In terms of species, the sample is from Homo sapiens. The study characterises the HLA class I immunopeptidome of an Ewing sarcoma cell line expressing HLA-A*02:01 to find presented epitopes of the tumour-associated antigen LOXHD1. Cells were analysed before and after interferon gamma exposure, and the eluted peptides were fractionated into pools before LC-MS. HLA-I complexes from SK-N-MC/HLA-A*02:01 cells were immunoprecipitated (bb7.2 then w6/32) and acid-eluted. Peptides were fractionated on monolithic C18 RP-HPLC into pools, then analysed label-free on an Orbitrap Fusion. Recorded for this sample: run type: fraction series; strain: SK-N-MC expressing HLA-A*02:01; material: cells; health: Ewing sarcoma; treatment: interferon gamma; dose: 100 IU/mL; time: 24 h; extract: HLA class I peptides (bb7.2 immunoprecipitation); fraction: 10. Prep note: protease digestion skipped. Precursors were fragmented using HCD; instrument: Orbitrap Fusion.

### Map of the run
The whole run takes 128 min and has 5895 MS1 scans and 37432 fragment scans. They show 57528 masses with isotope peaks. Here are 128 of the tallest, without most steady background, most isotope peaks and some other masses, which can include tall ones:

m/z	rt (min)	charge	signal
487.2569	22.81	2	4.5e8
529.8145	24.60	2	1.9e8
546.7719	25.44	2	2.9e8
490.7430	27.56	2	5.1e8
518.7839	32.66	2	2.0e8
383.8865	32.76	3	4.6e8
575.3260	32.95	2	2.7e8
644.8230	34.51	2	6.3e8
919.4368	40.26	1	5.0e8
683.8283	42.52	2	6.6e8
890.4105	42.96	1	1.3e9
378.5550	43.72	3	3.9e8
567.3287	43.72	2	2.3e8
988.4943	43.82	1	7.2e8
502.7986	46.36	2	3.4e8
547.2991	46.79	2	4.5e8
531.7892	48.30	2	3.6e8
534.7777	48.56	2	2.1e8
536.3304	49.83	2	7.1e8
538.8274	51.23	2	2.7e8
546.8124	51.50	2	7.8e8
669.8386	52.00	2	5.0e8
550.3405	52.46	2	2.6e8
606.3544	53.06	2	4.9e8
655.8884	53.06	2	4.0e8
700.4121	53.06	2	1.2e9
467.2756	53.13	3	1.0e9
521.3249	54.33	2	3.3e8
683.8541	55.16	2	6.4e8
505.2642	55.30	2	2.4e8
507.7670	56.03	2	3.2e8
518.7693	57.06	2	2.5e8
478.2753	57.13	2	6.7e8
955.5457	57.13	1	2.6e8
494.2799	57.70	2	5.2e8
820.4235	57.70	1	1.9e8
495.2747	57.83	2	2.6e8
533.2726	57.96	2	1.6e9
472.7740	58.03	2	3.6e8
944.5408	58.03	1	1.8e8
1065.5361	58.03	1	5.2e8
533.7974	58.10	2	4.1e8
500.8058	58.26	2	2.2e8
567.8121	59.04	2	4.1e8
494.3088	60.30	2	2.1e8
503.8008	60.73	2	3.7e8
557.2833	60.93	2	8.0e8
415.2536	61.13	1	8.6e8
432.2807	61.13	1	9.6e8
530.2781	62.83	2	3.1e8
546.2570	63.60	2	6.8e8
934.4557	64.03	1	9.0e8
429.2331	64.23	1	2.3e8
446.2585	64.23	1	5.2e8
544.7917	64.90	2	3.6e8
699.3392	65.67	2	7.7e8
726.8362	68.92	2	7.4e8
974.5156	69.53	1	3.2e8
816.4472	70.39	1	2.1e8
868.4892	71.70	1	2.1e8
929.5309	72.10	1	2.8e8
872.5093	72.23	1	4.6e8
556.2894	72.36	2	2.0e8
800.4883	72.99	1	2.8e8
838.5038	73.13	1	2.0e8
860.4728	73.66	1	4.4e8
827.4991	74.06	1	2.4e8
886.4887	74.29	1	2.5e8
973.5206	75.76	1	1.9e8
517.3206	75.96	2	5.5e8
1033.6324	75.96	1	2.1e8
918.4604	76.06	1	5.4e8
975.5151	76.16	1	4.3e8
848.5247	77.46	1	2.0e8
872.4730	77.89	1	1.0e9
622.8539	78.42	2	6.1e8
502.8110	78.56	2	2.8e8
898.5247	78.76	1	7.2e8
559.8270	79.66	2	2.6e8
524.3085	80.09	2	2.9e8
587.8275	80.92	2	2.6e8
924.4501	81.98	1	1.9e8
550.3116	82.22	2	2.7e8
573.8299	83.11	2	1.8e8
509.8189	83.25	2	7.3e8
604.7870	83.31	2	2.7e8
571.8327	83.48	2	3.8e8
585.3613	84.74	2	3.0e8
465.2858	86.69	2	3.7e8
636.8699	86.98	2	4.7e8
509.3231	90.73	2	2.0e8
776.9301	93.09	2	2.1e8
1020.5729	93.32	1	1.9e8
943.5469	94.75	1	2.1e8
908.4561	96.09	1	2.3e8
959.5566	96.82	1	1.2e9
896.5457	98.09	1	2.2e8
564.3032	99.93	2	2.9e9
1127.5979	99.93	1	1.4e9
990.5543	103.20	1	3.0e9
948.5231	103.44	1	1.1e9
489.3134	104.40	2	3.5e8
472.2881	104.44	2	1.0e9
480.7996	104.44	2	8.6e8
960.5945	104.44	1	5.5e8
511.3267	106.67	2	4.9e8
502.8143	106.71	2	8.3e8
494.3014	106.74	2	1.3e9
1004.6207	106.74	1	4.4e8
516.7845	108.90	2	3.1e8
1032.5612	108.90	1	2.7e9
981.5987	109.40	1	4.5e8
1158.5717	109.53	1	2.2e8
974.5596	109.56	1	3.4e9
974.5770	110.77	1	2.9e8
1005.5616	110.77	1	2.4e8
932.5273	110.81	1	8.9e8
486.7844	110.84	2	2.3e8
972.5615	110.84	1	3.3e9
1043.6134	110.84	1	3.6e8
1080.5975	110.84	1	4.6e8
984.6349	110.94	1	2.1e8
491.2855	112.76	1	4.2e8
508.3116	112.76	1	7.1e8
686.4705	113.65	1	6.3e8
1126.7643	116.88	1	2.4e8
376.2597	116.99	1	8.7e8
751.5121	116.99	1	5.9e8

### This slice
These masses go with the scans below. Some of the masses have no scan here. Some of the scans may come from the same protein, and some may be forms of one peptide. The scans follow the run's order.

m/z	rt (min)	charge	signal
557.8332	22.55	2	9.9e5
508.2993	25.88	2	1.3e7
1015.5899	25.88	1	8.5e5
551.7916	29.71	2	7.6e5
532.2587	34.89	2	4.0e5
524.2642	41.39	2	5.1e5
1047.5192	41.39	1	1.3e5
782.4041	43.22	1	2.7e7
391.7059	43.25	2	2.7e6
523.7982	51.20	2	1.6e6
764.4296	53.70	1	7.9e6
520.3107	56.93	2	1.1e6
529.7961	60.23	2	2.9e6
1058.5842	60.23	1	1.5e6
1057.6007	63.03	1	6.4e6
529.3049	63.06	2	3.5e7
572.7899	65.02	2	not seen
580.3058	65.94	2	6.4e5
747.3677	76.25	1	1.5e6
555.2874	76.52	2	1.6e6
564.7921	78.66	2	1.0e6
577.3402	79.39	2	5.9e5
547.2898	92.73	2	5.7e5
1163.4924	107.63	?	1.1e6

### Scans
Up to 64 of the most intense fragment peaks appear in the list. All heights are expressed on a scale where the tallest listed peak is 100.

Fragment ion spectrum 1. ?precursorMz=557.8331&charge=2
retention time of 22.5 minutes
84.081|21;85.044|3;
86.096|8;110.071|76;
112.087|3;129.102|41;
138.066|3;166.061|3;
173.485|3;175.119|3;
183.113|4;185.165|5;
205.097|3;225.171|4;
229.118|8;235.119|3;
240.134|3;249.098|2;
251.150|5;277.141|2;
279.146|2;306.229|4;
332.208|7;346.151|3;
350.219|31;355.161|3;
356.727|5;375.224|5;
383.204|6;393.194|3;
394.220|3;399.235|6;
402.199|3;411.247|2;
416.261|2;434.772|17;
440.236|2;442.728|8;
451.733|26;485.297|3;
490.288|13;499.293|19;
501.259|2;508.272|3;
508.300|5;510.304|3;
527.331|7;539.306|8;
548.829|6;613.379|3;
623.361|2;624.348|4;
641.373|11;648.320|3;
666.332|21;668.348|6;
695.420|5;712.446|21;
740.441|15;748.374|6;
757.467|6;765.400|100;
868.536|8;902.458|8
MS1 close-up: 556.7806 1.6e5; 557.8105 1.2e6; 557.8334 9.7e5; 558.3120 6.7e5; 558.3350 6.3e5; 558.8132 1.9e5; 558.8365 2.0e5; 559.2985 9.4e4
Fragment annotation: 84.081 -> immonium K-NH3; 86.096 -> immonium L/I; 112.087 -> immonium R-NH3; 229.118 -> y2-H2O; 375.224 -> y3; 399.235 -> b3; 434.772 -> b7++; 490.288 -> b8-H2O++; 499.293 -> b8++; 510.304 -> b4-NH3; 527.331 -> b4; 548.829 -> prec-H2O++; 613.379 -> a5; 623.361 -> b5-H2O; 624.348 -> b5-NH3; 641.373 -> b5; 712.446 -> a6; 740.441 -> b6; 868.536 -> b7
Proposed peptide: RLEKNVKEV
Match probability: 0.99
Source protein: Dynamin-like GTPase OPA1, mitochondrial (OPA1, O60313)
Probable co-eluting peptide: VLHPEQHRV, charge 2, m/z 557.81; its peaks: 350.219 -> b3; 411.247 -> y3; 539.306 -> y4; 668.348 -> y5; 765.400 -> y6; 902.458 -> y7

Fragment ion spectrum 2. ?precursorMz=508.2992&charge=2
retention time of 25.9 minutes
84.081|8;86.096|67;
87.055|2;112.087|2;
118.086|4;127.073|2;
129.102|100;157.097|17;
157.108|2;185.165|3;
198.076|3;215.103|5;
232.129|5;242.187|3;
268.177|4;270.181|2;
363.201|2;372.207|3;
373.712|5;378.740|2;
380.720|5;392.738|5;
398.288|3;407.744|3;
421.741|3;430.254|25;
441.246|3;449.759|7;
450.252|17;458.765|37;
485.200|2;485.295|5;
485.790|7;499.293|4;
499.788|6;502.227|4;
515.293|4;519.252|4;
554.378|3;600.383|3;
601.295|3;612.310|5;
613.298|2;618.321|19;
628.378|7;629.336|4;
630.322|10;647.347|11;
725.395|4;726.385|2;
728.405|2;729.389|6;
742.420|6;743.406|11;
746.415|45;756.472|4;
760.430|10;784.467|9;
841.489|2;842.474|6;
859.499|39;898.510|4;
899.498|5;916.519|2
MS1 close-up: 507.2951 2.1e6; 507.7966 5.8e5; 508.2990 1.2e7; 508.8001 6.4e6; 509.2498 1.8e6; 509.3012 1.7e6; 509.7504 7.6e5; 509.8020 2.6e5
Fragment annotation: 84.081 -> immonium K-NH3; 86.096 -> immonium L/I; 87.055 -> immonium N; 112.087 -> immonium R-NH3; 118.086 -> y1; 129.102 -> a2; 157.097 -> b2; 215.103 -> y2-NH3; 232.129 -> y2; 242.187 -> a3; 270.181 -> b3; 373.712 -> y6++; 392.738 -> b7++; 398.288 -> int. IKR; 421.741 -> y7-NH3++; 430.254 -> y7++; 441.246 -> b8-NH3++; 449.759 -> b8++; 499.293 -> prec-H2O++; 499.788 -> prec-NH3++; 515.293 -> int. KRTE; 554.378 -> b5; 601.295 -> y5-NH3; 618.321 -> y5; 728.405 -> y6-H2O; 729.389 -> y6-NH3; 746.415 -> y6; 756.472 -> a7; 784.467 -> b7; 841.489 -> y7-H2O; 842.474 -> y7-NH3; 859.499 -> y7; 898.510 -> b8
Proposed peptide: GVIKRTENV
Match probability: 0.99
Source protein: Tripartite motif-containing protein 5 (TRIM5, Q9C035)

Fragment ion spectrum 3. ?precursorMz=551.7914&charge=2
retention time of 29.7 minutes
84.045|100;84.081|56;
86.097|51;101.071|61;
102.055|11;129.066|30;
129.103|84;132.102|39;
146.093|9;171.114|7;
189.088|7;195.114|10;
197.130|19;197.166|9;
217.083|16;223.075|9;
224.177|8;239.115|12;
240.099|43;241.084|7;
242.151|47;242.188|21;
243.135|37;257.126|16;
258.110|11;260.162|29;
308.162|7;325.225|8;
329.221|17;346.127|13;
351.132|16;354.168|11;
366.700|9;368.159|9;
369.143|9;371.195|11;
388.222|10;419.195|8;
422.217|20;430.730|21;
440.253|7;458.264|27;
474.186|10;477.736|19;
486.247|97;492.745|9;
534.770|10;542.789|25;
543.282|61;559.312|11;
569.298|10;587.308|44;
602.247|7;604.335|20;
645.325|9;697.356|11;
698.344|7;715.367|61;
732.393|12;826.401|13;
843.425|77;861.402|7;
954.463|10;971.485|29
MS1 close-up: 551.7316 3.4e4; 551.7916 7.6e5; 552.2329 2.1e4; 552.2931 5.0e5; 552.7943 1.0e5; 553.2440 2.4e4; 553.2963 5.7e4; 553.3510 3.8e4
Fragment annotation: 84.045 -> immonium E-H2O; 84.081 -> immonium K-NH3; 86.097 -> immonium L/I; 101.071 -> immonium Q; 102.055 -> immonium E; 132.102 -> y1; 189.088 -> int. SE-CO; 217.083 -> int. SE; 224.177 -> b2-H2O; 240.099 -> int. EQ-H2O; 242.151 -> y2-H2O; 242.188 -> b2; 243.135 -> y2-NH3; 257.126 -> int. QQ; 258.110 -> int. EQ; 260.162 -> y2; 329.221 -> b3; 346.127 -> int. SEE; 371.195 -> y3-NH3; 388.222 -> y3; 422.217 -> b7++; 440.253 -> b4-H2O; 458.264 -> b4; 474.186 -> int. SEEQ; 477.736 -> b8-NH3++; 486.247 -> b8++; 542.789 -> prec-H2O++; 543.282 -> prec-NH3++; 559.312 -> a5; 569.298 -> b5-H2O; 587.308 -> b5; 645.325 -> y5; 697.356 -> b6-H2O; 698.344 -> b6-NH3; 715.367 -> b6; 826.401 -> b7-NH3; 843.425 -> b7; 861.402 -> y7; 954.463 -> b8-NH3; 971.485 -> b8
Proposed peptide: KISEEQQQL
Match probability: 0.99
Source protein: Golgin subfamily A member 4 (GOLGA4, Q13439)

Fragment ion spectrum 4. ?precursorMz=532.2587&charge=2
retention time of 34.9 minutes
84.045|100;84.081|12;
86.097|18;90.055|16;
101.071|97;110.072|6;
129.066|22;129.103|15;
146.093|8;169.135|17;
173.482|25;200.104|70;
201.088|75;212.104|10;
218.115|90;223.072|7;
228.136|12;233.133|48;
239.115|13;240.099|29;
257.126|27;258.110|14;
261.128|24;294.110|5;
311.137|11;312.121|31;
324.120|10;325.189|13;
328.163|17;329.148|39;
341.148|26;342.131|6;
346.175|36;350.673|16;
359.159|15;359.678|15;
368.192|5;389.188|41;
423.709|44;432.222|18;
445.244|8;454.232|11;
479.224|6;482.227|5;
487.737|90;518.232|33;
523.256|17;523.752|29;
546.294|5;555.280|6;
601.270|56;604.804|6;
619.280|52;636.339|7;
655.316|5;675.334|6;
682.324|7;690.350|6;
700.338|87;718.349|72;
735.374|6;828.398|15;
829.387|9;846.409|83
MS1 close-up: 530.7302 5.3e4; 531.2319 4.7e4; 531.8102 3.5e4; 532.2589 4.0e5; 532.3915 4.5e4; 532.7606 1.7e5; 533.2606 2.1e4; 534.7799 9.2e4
Fragment annotation: 84.045 -> immonium E-H2O; 86.097 -> immonium L/I; 90.055 -> y1; 101.071 -> immonium Q; 200.104 -> y2-H2O; 201.088 -> y2-NH3; 218.115 -> y2; 228.136 -> int. VQ; 233.133 -> a2; 240.099 -> int. QE-H2O; 257.126 -> int. QQ; 258.110 -> int. QE; 261.128 -> b2; 325.189 -> b3-CH4SO; 328.163 -> y3-H2O; 329.148 -> y3-NH3; 341.148 -> int. QET-H2O; 346.175 -> y3; 359.159 -> int. QET; 389.188 -> b3; 445.244 -> y4; 454.232 -> b4-CH4SO; 518.232 -> b4; 523.256 -> prec-H2O++; 523.752 -> prec-NH3++; 546.294 -> y5; 555.280 -> b5-CH4SO; 601.270 -> b5-H2O; 619.280 -> b5; 675.334 -> y6; 690.350 -> a6; 700.338 -> b6-H2O; 718.349 -> b6; 828.398 -> b7-H2O; 829.387 -> b7-NH3; 846.409 -> b7
Proposed peptide: M[Oxidation]IQETVQQA
Match probability: 0.99
Source protein: Zinc finger protein ZFAT (ZFAT, Q9P243)

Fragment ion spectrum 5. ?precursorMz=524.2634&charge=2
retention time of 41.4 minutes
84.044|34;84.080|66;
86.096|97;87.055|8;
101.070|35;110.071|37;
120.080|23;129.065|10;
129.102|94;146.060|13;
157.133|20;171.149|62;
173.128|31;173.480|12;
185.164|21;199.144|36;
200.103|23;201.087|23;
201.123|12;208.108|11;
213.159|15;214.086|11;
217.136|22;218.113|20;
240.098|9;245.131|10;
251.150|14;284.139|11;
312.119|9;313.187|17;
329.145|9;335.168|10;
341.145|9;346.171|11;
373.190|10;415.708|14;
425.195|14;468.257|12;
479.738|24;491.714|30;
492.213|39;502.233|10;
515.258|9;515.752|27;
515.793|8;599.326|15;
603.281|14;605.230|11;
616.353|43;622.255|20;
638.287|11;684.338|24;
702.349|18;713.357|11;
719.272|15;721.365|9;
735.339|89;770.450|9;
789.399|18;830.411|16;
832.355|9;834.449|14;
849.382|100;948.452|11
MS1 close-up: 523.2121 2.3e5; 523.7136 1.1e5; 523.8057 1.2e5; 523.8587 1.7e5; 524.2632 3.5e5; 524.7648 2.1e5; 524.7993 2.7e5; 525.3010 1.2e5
Against scan 4, this peptide measures about 15.99 Da lighter. The peaks in common include that scan's y2 and y3. Moved by the same mass: scan 4's b2 to 245.131, b3 to 373.190, b4 to 502.233, b5 to 603.281, b6 to 702.349.
Fragment annotation: 84.044 -> immonium E-H2O; 86.096 -> immonium L/I; 101.070 -> immonium Q; 200.103 -> y2-H2O; 201.087 -> y2-NH3; 217.136 -> a2; 218.113 -> y2; 245.131 -> b2; 329.145 -> y3-NH3; 346.171 -> y3; 373.190 -> b3; 502.233 -> b4; 515.258 -> prec-H2O++; 515.752 -> prec-NH3++; 603.281 -> b5; 684.338 -> b6-H2O; 702.349 -> b6; 830.411 -> b7
Proposed peptide: MIQETVQQA
Match probability: 0.99
Source protein: Zinc finger protein ZFAT (ZFAT, Q9P243)

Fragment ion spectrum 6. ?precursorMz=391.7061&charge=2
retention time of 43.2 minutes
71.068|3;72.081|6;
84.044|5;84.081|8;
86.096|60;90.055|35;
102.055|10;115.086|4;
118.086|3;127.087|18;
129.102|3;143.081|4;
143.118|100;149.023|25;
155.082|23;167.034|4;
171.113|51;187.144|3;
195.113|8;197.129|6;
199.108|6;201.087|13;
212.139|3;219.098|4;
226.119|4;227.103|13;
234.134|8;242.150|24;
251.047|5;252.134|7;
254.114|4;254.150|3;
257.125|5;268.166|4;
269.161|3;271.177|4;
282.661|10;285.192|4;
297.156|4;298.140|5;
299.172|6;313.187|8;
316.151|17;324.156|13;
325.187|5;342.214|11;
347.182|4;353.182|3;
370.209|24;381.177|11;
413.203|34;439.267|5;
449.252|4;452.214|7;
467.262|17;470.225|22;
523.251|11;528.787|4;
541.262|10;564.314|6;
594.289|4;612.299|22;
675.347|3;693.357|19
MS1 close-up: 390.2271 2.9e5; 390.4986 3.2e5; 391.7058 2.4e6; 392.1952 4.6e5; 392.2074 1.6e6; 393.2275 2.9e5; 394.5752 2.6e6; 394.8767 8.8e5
Fragment annotation: 84.044 -> immonium E-H2O; 86.096 -> immonium L/I; 90.055 -> y1; 102.055 -> immonium E; 115.086 -> int. AA-CO; 127.087 -> int. GP-CO; 143.081 -> int. AA; 143.118 -> a2; 155.082 -> int. GP; 171.113 -> b2; 195.113 -> int. PP; 199.108 -> int. PE-CO; 201.087 -> y2-H2O; 219.098 -> y2; 226.119 -> int. AGP; 227.103 -> int. PE; 242.150 -> b3; 252.134 -> int. GPP; 285.192 -> a4; 297.156 -> int. AAGP; 298.140 -> y3-H2O; 313.187 -> b4; 316.151 -> y3; 324.156 -> int. PPE; 342.214 -> a5; 370.209 -> b5; 381.177 -> int. GPPE; 413.203 -> y4; 439.267 -> a6; 449.252 -> b6-H2O; 452.214 -> y5-H2O; 467.262 -> b6; 470.225 -> y5; 523.251 -> y6-H2O; 541.262 -> y6; 564.314 -> b7; 594.289 -> y7-H2O; 612.299 -> y7; 675.347 -> b8-H2O; 693.357 -> b8
Proposed peptide: GLAAGPPEA
Match probability: 0.99
Source protein: FLYWCH family member 2 (FLYWCH2, Q96CP2)

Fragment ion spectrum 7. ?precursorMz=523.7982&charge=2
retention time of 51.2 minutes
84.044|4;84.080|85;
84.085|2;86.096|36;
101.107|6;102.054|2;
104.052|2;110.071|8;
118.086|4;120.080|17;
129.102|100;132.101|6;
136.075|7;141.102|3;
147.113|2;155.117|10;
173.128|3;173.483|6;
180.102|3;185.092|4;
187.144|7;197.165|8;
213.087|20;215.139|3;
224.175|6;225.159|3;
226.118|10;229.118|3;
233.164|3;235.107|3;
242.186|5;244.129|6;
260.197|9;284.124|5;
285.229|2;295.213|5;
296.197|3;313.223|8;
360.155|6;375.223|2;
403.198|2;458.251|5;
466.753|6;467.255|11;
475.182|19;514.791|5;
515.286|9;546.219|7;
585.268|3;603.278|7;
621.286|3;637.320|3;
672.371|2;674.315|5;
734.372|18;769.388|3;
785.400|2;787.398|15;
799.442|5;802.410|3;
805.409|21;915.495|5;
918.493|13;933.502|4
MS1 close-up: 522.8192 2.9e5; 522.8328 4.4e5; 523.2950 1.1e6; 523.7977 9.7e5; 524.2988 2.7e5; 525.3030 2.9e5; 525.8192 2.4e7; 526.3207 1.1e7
Fragment annotation: 84.080 -> immonium K-NH3; 86.096 -> immonium L/I; 101.107 -> a1; 120.080 -> immonium F; 132.101 -> y1; 224.175 -> b2-H2O; 225.159 -> b2-NH3; 242.186 -> b2; 260.197 -> y2; 284.124 -> int. APD; 285.229 -> a3; 295.213 -> b3-H2O; 296.197 -> b3-NH3; 313.223 -> b3; 360.155 -> int. PDF; 375.223 -> y3; 458.251 -> b8++; 475.182 -> int. PDFD; 514.791 -> prec-H2O++; 515.286 -> prec-NH3++; 603.278 -> int. PDFDK; 637.320 -> y5; 672.371 -> b6; 734.372 -> y6; 769.388 -> b7-H2O; 787.398 -> b7; 805.409 -> y7; 915.495 -> b8; 918.493 -> y8
Proposed peptide: KLAPDFDKI
Match probability: 0.99
Source protein: Dynamin-like GTPase OPA1, mitochondrial (OPA1, O60313)

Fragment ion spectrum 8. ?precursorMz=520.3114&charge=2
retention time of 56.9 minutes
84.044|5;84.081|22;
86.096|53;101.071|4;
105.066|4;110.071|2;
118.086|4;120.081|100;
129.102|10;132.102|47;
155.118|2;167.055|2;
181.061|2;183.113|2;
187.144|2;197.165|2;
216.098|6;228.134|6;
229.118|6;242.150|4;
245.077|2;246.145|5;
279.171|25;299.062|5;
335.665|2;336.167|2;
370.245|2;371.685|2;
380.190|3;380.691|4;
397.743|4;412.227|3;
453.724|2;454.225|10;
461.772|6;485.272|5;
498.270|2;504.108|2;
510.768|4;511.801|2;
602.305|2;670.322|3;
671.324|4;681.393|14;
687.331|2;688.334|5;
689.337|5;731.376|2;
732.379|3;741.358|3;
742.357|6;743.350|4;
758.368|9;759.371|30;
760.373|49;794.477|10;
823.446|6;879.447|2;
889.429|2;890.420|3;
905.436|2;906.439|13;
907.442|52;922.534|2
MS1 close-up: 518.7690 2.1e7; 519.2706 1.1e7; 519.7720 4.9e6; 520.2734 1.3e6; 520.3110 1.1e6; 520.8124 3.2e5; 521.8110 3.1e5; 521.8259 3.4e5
Fragment annotation: 84.044 -> immonium Q-NH3; 84.081 -> immonium K-NH3; 86.096 -> immonium L/I; 101.071 -> immonium Q; 118.086 -> y1; 228.134 -> y2-H2O; 229.118 -> y2-NH3; 246.145 -> y2; 370.245 -> b3; 397.743 -> b7++; 461.772 -> b8++; 485.272 -> b4; 511.801 -> prec-NH3++; 681.393 -> b6; 794.477 -> b7; 922.534 -> b8
Proposed peptide: KQIDPVLQV
Match probability: 0.99
Source protein: Tyrosine-protein kinase JAK2 (JAK2, O60674)

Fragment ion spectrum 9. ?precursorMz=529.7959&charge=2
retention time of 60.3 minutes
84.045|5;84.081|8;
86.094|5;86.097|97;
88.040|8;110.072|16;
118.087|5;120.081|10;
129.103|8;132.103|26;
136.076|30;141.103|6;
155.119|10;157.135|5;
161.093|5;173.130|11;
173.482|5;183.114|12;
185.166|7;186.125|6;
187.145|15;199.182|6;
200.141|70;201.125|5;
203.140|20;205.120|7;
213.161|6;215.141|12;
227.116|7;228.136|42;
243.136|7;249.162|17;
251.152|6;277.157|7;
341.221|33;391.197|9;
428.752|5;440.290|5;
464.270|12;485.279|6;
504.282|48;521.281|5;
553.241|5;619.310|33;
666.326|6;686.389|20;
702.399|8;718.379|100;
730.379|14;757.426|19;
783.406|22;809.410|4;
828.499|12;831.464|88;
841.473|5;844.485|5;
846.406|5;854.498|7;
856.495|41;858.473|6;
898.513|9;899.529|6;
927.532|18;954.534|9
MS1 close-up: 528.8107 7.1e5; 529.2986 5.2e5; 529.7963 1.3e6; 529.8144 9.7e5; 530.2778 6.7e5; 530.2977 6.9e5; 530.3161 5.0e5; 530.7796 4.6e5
Fragment annotation: 84.045 -> immonium E-H2O; 86.097 -> immonium L/I; 88.040 -> immonium D; 132.103 -> y1; 185.166 -> int. IV-CO; 200.141 -> a2; 213.161 -> int. IV; 228.136 -> b2; 243.136 -> y2-H2O; 341.221 -> b3; 440.290 -> b4; 504.282 -> y4; 521.281 -> prec-NH3++; 619.310 -> y5; 718.379 -> y6; 831.464 -> y7
Proposed peptide: NLIVDSREL
Match probability: 0.99
Source protein: TRAF-interacting protein with FHA domain-containing protein A (TIFA, Q96CG3)

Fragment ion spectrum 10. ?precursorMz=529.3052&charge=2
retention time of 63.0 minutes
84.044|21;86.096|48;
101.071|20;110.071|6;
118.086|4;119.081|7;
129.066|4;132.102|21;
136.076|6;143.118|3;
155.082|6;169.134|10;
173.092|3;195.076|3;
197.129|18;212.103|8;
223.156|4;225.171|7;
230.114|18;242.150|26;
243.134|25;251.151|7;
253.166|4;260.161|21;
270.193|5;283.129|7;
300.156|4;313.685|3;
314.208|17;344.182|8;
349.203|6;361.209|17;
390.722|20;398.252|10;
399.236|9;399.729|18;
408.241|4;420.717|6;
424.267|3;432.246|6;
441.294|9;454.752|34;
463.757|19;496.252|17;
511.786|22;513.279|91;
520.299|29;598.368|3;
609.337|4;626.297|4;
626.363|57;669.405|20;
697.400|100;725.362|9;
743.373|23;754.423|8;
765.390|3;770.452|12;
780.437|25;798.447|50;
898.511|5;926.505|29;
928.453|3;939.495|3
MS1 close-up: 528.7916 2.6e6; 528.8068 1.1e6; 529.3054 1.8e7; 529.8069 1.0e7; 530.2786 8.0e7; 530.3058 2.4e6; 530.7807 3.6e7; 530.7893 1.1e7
Fragment annotation: 84.044 -> immonium Q-NH3; 86.096 -> immonium L/I; 101.071 -> immonium Q; 132.102 -> y1; 155.082 -> int. AT-H2O; 173.092 -> int. AT; 212.103 -> int. TQ-H2O; 230.114 -> int. TQ; 242.150 -> y2-H2O; 243.134 -> y2-NH3; 253.166 -> b2-NH3; 260.161 -> y2; 270.193 -> b2; 300.156 -> int. DLA; 313.685 -> b5++; 344.182 -> y3-NH3; 349.203 -> b6++; 361.209 -> y3; 390.722 -> b7-H2O++; 398.252 -> b3; 399.729 -> b7++; 432.246 -> y4; 454.752 -> b8-H2O++; 463.757 -> b8++; 496.252 -> b4-NH3; 513.279 -> b4; 520.299 -> prec-H2O++; 598.368 -> a5; 609.337 -> b5-NH3; 626.363 -> b5; 669.405 -> a6; 697.400 -> b6; 770.452 -> a7; 780.437 -> b7-H2O; 798.447 -> b7; 898.511 -> a8; 926.505 -> b8
Proposed peptide: RLQDLATQL
Match probability: 0.99
Source protein: E3 ubiquitin-protein ligase BRE1B (RNF40, O75150)

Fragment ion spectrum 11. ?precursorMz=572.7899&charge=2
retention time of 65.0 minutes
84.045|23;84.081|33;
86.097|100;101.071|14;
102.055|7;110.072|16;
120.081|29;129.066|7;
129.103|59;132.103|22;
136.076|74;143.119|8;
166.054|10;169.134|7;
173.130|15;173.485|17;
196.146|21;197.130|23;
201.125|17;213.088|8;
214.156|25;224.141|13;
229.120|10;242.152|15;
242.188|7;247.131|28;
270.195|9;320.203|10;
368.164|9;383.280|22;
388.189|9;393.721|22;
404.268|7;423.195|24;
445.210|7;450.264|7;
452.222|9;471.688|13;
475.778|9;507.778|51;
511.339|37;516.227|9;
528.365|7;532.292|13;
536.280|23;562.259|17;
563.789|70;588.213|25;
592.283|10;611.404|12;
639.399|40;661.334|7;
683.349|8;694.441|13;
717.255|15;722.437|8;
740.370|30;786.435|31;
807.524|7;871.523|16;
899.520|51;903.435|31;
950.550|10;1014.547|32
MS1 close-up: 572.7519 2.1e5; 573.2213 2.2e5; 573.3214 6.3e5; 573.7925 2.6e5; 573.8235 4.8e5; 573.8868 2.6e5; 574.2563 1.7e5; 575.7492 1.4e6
Fragment annotation: 84.045 -> immonium E-H2O; 84.081 -> immonium K-NH3; 86.097 -> immonium L/I; 101.071 -> a1; 102.055 -> immonium E; 120.081 -> immonium F; 136.076 -> immonium Y; 166.054 -> y1; 214.156 -> a2; 224.141 -> b2-H2O; 242.152 -> b2; 368.164 -> int. YGF; 388.189 -> b3-NH3; 423.195 -> y3; 445.210 -> b4-NH3; 452.222 -> y7++; 536.280 -> y4; 563.789 -> prec-H2O++; 592.283 -> b5-NH3; 683.349 -> y5; 740.370 -> y6; 903.435 -> y7
Proposed peptide: QLYGFLKEM[Oxidation]
Match probability: 0.99
Source protein: GRIP and coiled-coil domain-containing protein 2 (GCC2, Q8IWJ2)
Probable co-eluting peptide: RLLQQM[Oxidation]IDI, charge 2, m/z 573.32; its peaks: 132.103 -> y1; 247.131 -> y2; 270.195 -> b2; 383.280 -> b3; 511.339 -> b4; 639.399 -> b5; 786.435 -> b6; 899.520 -> b7; 1014.547 -> b8

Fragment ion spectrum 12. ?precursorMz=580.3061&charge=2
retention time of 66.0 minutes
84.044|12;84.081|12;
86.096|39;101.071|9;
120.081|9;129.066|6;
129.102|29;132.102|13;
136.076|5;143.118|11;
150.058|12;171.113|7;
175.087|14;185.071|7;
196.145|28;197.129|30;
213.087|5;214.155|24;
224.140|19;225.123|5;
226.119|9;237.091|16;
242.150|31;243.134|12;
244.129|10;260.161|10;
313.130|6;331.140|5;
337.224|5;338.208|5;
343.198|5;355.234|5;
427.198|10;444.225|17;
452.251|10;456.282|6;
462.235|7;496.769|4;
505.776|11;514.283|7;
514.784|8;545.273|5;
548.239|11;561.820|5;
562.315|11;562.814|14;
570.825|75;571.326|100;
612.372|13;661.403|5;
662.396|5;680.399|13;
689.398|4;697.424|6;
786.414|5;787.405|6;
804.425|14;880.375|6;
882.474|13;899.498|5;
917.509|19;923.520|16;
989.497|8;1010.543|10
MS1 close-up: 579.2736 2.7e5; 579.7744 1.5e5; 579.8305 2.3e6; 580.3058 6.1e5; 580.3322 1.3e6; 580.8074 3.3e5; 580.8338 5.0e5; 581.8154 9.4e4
Fragment annotation: 84.044 -> immonium E-H2O; 84.081 -> immonium K-NH3; 86.096 -> immonium L/I; 143.118 -> a2; 150.058 -> y1; 171.113 -> b2; 214.155 -> a3; 224.140 -> b3-H2O; 237.091 -> y2; 242.150 -> b3; 505.776 -> b10++; 548.239 -> y5; 612.372 -> b6; 923.520 -> b9; 989.497 -> y9; 1010.543 -> b10
Proposed peptide: GLAEKIPDVSM
Match probability: 0.99
Source protein: Dual specificity testis-specific protein kinase 2 (TESK2, Q96S53)

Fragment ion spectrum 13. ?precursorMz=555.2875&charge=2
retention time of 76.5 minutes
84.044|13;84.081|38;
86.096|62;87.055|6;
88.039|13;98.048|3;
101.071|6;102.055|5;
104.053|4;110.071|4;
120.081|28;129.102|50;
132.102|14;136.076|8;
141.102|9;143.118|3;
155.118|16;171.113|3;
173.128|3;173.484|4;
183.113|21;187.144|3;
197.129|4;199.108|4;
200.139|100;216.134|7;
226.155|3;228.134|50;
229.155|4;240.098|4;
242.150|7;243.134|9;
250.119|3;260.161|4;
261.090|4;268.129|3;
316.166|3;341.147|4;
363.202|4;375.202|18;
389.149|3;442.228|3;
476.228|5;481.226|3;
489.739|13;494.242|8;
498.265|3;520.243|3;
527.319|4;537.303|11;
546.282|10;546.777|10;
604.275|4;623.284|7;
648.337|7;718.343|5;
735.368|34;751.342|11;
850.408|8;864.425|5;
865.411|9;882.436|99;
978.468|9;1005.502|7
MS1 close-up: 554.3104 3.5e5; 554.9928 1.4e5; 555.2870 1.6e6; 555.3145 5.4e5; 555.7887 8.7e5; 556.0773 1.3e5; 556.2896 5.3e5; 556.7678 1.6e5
Fragment annotation: 84.044 -> immonium E-H2O; 84.081 -> immonium K-NH3; 86.096 -> immonium L/I; 87.055 -> a1; 101.071 -> immonium Q; 102.055 -> immonium E; 104.053 -> immonium M; 120.081 -> immonium F; 132.102 -> y1; 200.139 -> a2; 216.134 -> int. SK; 228.134 -> b2; 242.150 -> y2-H2O; 243.134 -> y2-NH3; 260.161 -> y2; 261.090 -> int. ME; 363.202 -> int. FSK; 375.202 -> b3; 389.149 -> int. MEQ; 481.226 -> b8-NH3++; 489.739 -> b8++; 494.242 -> int. FSKM; 498.265 -> y8++; 520.243 -> y4; 546.282 -> prec-H2O++; 546.777 -> prec-NH3++; 648.337 -> y5; 718.343 -> y6-NH3; 735.368 -> y6; 850.408 -> b7; 864.425 -> y7-H2O; 865.411 -> y7-NH3; 882.436 -> y7; 978.468 -> b8
Proposed peptide: NLFSKMEQL
Match probability: 0.99
Source protein: Protein MIS12 homolog (MIS12, Q9H081)

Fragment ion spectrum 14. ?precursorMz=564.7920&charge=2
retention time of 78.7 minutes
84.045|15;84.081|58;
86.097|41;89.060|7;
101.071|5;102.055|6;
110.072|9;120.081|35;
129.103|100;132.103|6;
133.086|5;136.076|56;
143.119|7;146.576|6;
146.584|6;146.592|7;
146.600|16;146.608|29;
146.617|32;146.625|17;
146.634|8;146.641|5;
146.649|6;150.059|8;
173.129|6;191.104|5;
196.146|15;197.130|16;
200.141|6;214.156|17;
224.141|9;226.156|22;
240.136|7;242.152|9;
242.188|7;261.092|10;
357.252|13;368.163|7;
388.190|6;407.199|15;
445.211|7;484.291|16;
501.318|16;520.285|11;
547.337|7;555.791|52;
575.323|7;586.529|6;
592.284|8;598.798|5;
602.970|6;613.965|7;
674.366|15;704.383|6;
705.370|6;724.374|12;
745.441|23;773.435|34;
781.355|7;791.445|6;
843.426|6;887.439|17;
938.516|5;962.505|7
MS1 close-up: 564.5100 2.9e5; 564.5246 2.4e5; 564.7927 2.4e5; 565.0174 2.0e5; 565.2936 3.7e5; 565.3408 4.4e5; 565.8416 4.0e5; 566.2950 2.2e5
Relative to scan 11, this peptide measures about 16.00 Da lighter. Shared peaks include that scan's b2. Shifted by that mass: that scan's y1 to 150.059, y3 to 407.199, y4 to 520.285, y6 to 724.374, y7 to 887.439.
Fragment annotation: 84.045 -> immonium E-H2O; 84.081 -> immonium K-NH3; 86.097 -> immonium L/I; 101.071 -> a1; 102.055 -> immonium E; 120.081 -> immonium F; 136.076 -> immonium Y; 150.059 -> y1; 214.156 -> a2; 224.141 -> b2-H2O; 242.152 -> b2; 261.092 -> y2-H2O; 368.163 -> int. YGF; 388.190 -> b3-NH3; 407.199 -> y3; 445.211 -> b4-NH3; 520.285 -> y4; 555.791 -> prec-H2O++; 592.284 -> b5-NH3; 704.383 -> b6-H2O; 705.370 -> b6-NH3; 724.374 -> y6; 887.439 -> y7; 962.505 -> b8-NH3
Proposed peptide: QLYGFLKEM
Match probability: 0.99
Source protein: GRIP and coiled-coil domain-containing protein 2 (GCC2, Q8IWJ2)

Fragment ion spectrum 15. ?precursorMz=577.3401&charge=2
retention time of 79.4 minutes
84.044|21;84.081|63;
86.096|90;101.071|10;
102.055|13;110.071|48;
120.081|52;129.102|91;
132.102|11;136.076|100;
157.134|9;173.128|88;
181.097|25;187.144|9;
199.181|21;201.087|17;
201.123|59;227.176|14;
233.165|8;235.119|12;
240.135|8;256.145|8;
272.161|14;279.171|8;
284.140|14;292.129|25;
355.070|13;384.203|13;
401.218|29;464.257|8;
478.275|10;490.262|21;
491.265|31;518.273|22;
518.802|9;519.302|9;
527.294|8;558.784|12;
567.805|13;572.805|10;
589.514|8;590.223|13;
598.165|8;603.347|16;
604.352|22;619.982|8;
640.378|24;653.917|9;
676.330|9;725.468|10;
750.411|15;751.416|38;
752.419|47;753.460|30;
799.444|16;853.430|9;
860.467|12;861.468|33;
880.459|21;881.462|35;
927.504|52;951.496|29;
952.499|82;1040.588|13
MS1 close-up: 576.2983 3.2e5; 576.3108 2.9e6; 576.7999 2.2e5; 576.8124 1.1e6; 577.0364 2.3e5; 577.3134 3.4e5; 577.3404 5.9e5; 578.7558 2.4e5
Fragment annotation: 84.044 -> immonium E-H2O; 86.096 -> immonium L/I; 101.071 -> immonium Q; 102.055 -> immonium E; 199.181 -> a2; 227.176 -> b2; 401.218 -> y3; 464.257 -> y7++; 518.802 -> b8++; 519.302 -> b8++ 13C; 640.378 -> b5; 725.468 -> a6; 753.460 -> b6; 799.444 -> y6; 927.504 -> y7; 1040.588 -> y8
Proposed peptide: ILQERIPWV
Match probability: 0.99
Source protein: Tyrosine-protein kinase JAK2 (JAK2, O60674)
Probable co-eluting peptide: SLAEFISERV, charge 2, m/z 575.81; its peaks: 201.123 -> b2; 272.161 -> b3; 490.262 -> y4; 603.347 -> y5; 750.411 -> y6

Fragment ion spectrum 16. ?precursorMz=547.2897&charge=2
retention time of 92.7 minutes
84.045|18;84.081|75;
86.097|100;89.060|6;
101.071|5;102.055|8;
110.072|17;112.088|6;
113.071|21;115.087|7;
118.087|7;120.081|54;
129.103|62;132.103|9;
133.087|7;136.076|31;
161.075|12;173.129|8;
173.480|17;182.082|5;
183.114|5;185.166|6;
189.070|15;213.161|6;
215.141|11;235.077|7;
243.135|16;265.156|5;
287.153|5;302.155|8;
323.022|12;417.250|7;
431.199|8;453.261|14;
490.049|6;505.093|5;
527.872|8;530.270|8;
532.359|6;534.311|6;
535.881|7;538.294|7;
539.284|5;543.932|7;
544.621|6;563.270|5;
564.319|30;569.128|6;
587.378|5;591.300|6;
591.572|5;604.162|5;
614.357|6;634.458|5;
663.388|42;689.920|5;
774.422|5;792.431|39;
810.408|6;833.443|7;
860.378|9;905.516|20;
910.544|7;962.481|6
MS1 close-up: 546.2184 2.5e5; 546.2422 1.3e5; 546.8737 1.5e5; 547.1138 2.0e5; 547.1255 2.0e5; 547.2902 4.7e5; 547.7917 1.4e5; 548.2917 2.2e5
Fragment annotation: 84.045 -> immonium E-H2O; 86.097 -> immonium L/I; 102.055 -> immonium E; 112.088 -> immonium R-NH3; 120.081 -> immonium F; 132.103 -> y1; 161.075 -> a2; 189.070 -> b2; 243.135 -> y2-H2O; 302.155 -> b3; 417.250 -> y3; 431.199 -> b4; 453.261 -> y7++; 530.270 -> b5; 538.294 -> prec-H2O++; 564.319 -> y4; 663.388 -> y5; 774.422 -> y6-H2O; 792.431 -> y6; 833.443 -> b7; 905.516 -> y7; 962.481 -> b8
Proposed peptide: GMLEVFREL
Match probability: 0.99
Source protein: Tripartite motif-containing protein 5 (TRIM5, Q9C035)

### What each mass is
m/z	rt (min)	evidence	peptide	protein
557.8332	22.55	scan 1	RLEKNVKEV	OPA1
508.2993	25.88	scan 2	GVIKRTENV	TRIM5
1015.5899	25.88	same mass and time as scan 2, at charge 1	GVIKRTENV	TRIM5
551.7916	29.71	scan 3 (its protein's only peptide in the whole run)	KISEEQQQL	GOLGA4 (rests on one peptide)
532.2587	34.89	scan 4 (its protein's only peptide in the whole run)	M[Oxidation]IQETVQQA	ZFAT (rests on one peptide)
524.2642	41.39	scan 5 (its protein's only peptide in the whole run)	MIQETVQQA	ZFAT (rests on one peptide)
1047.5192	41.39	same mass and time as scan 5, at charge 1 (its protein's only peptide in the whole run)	MIQETVQQA	ZFAT (rests on one peptide)
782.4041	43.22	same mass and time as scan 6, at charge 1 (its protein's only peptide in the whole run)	GLAAGPPEA	FLYWCH2 (rests on one peptide)
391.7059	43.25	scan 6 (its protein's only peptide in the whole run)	GLAAGPPEA	FLYWCH2 (rests on one peptide)
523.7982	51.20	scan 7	KLAPDFDKI	OPA1
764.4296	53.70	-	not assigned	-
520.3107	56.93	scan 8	KQIDPVLQV	JAK2
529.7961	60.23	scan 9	NLIVDSREL	TIFA
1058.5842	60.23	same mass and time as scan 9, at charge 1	NLIVDSREL	TIFA
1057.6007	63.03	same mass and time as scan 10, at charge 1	RLQDLATQL	RNF40
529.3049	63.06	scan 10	RLQDLATQL	RNF40
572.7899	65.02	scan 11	QLYGFLKEM[Oxidation]	GCC2
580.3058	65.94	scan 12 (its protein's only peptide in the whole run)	GLAEKIPDVSM	TESK2 (rests on one peptide)
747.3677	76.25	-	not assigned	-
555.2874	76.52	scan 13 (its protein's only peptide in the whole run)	NLFSKMEQL	MIS12 (rests on one peptide)
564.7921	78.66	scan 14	QLYGFLKEM	GCC2
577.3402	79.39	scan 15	ILQERIPWV	JAK2
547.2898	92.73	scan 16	GMLEVFREL	TRIM5
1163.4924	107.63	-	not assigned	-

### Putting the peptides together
- Scans 1 and 7: 2 peptides of Dynamin-like GTPase OPA1, mitochondrial (OPA1, O60313). These scans cover residues 164-172 and 905-913 of its 960 residues.
- Scans 2 and 16: 2 peptides of Tripartite motif-containing protein 5 (TRIM5, Q9C035). These scans cover residues 252-260 and 283-291 of its 493 residues.
- Scans 8 and 15: 2 peptides of Tyrosine-protein kinase JAK2 (JAK2, O60674). These scans cover residues 33-41 and 711-719 of its 1132 residues.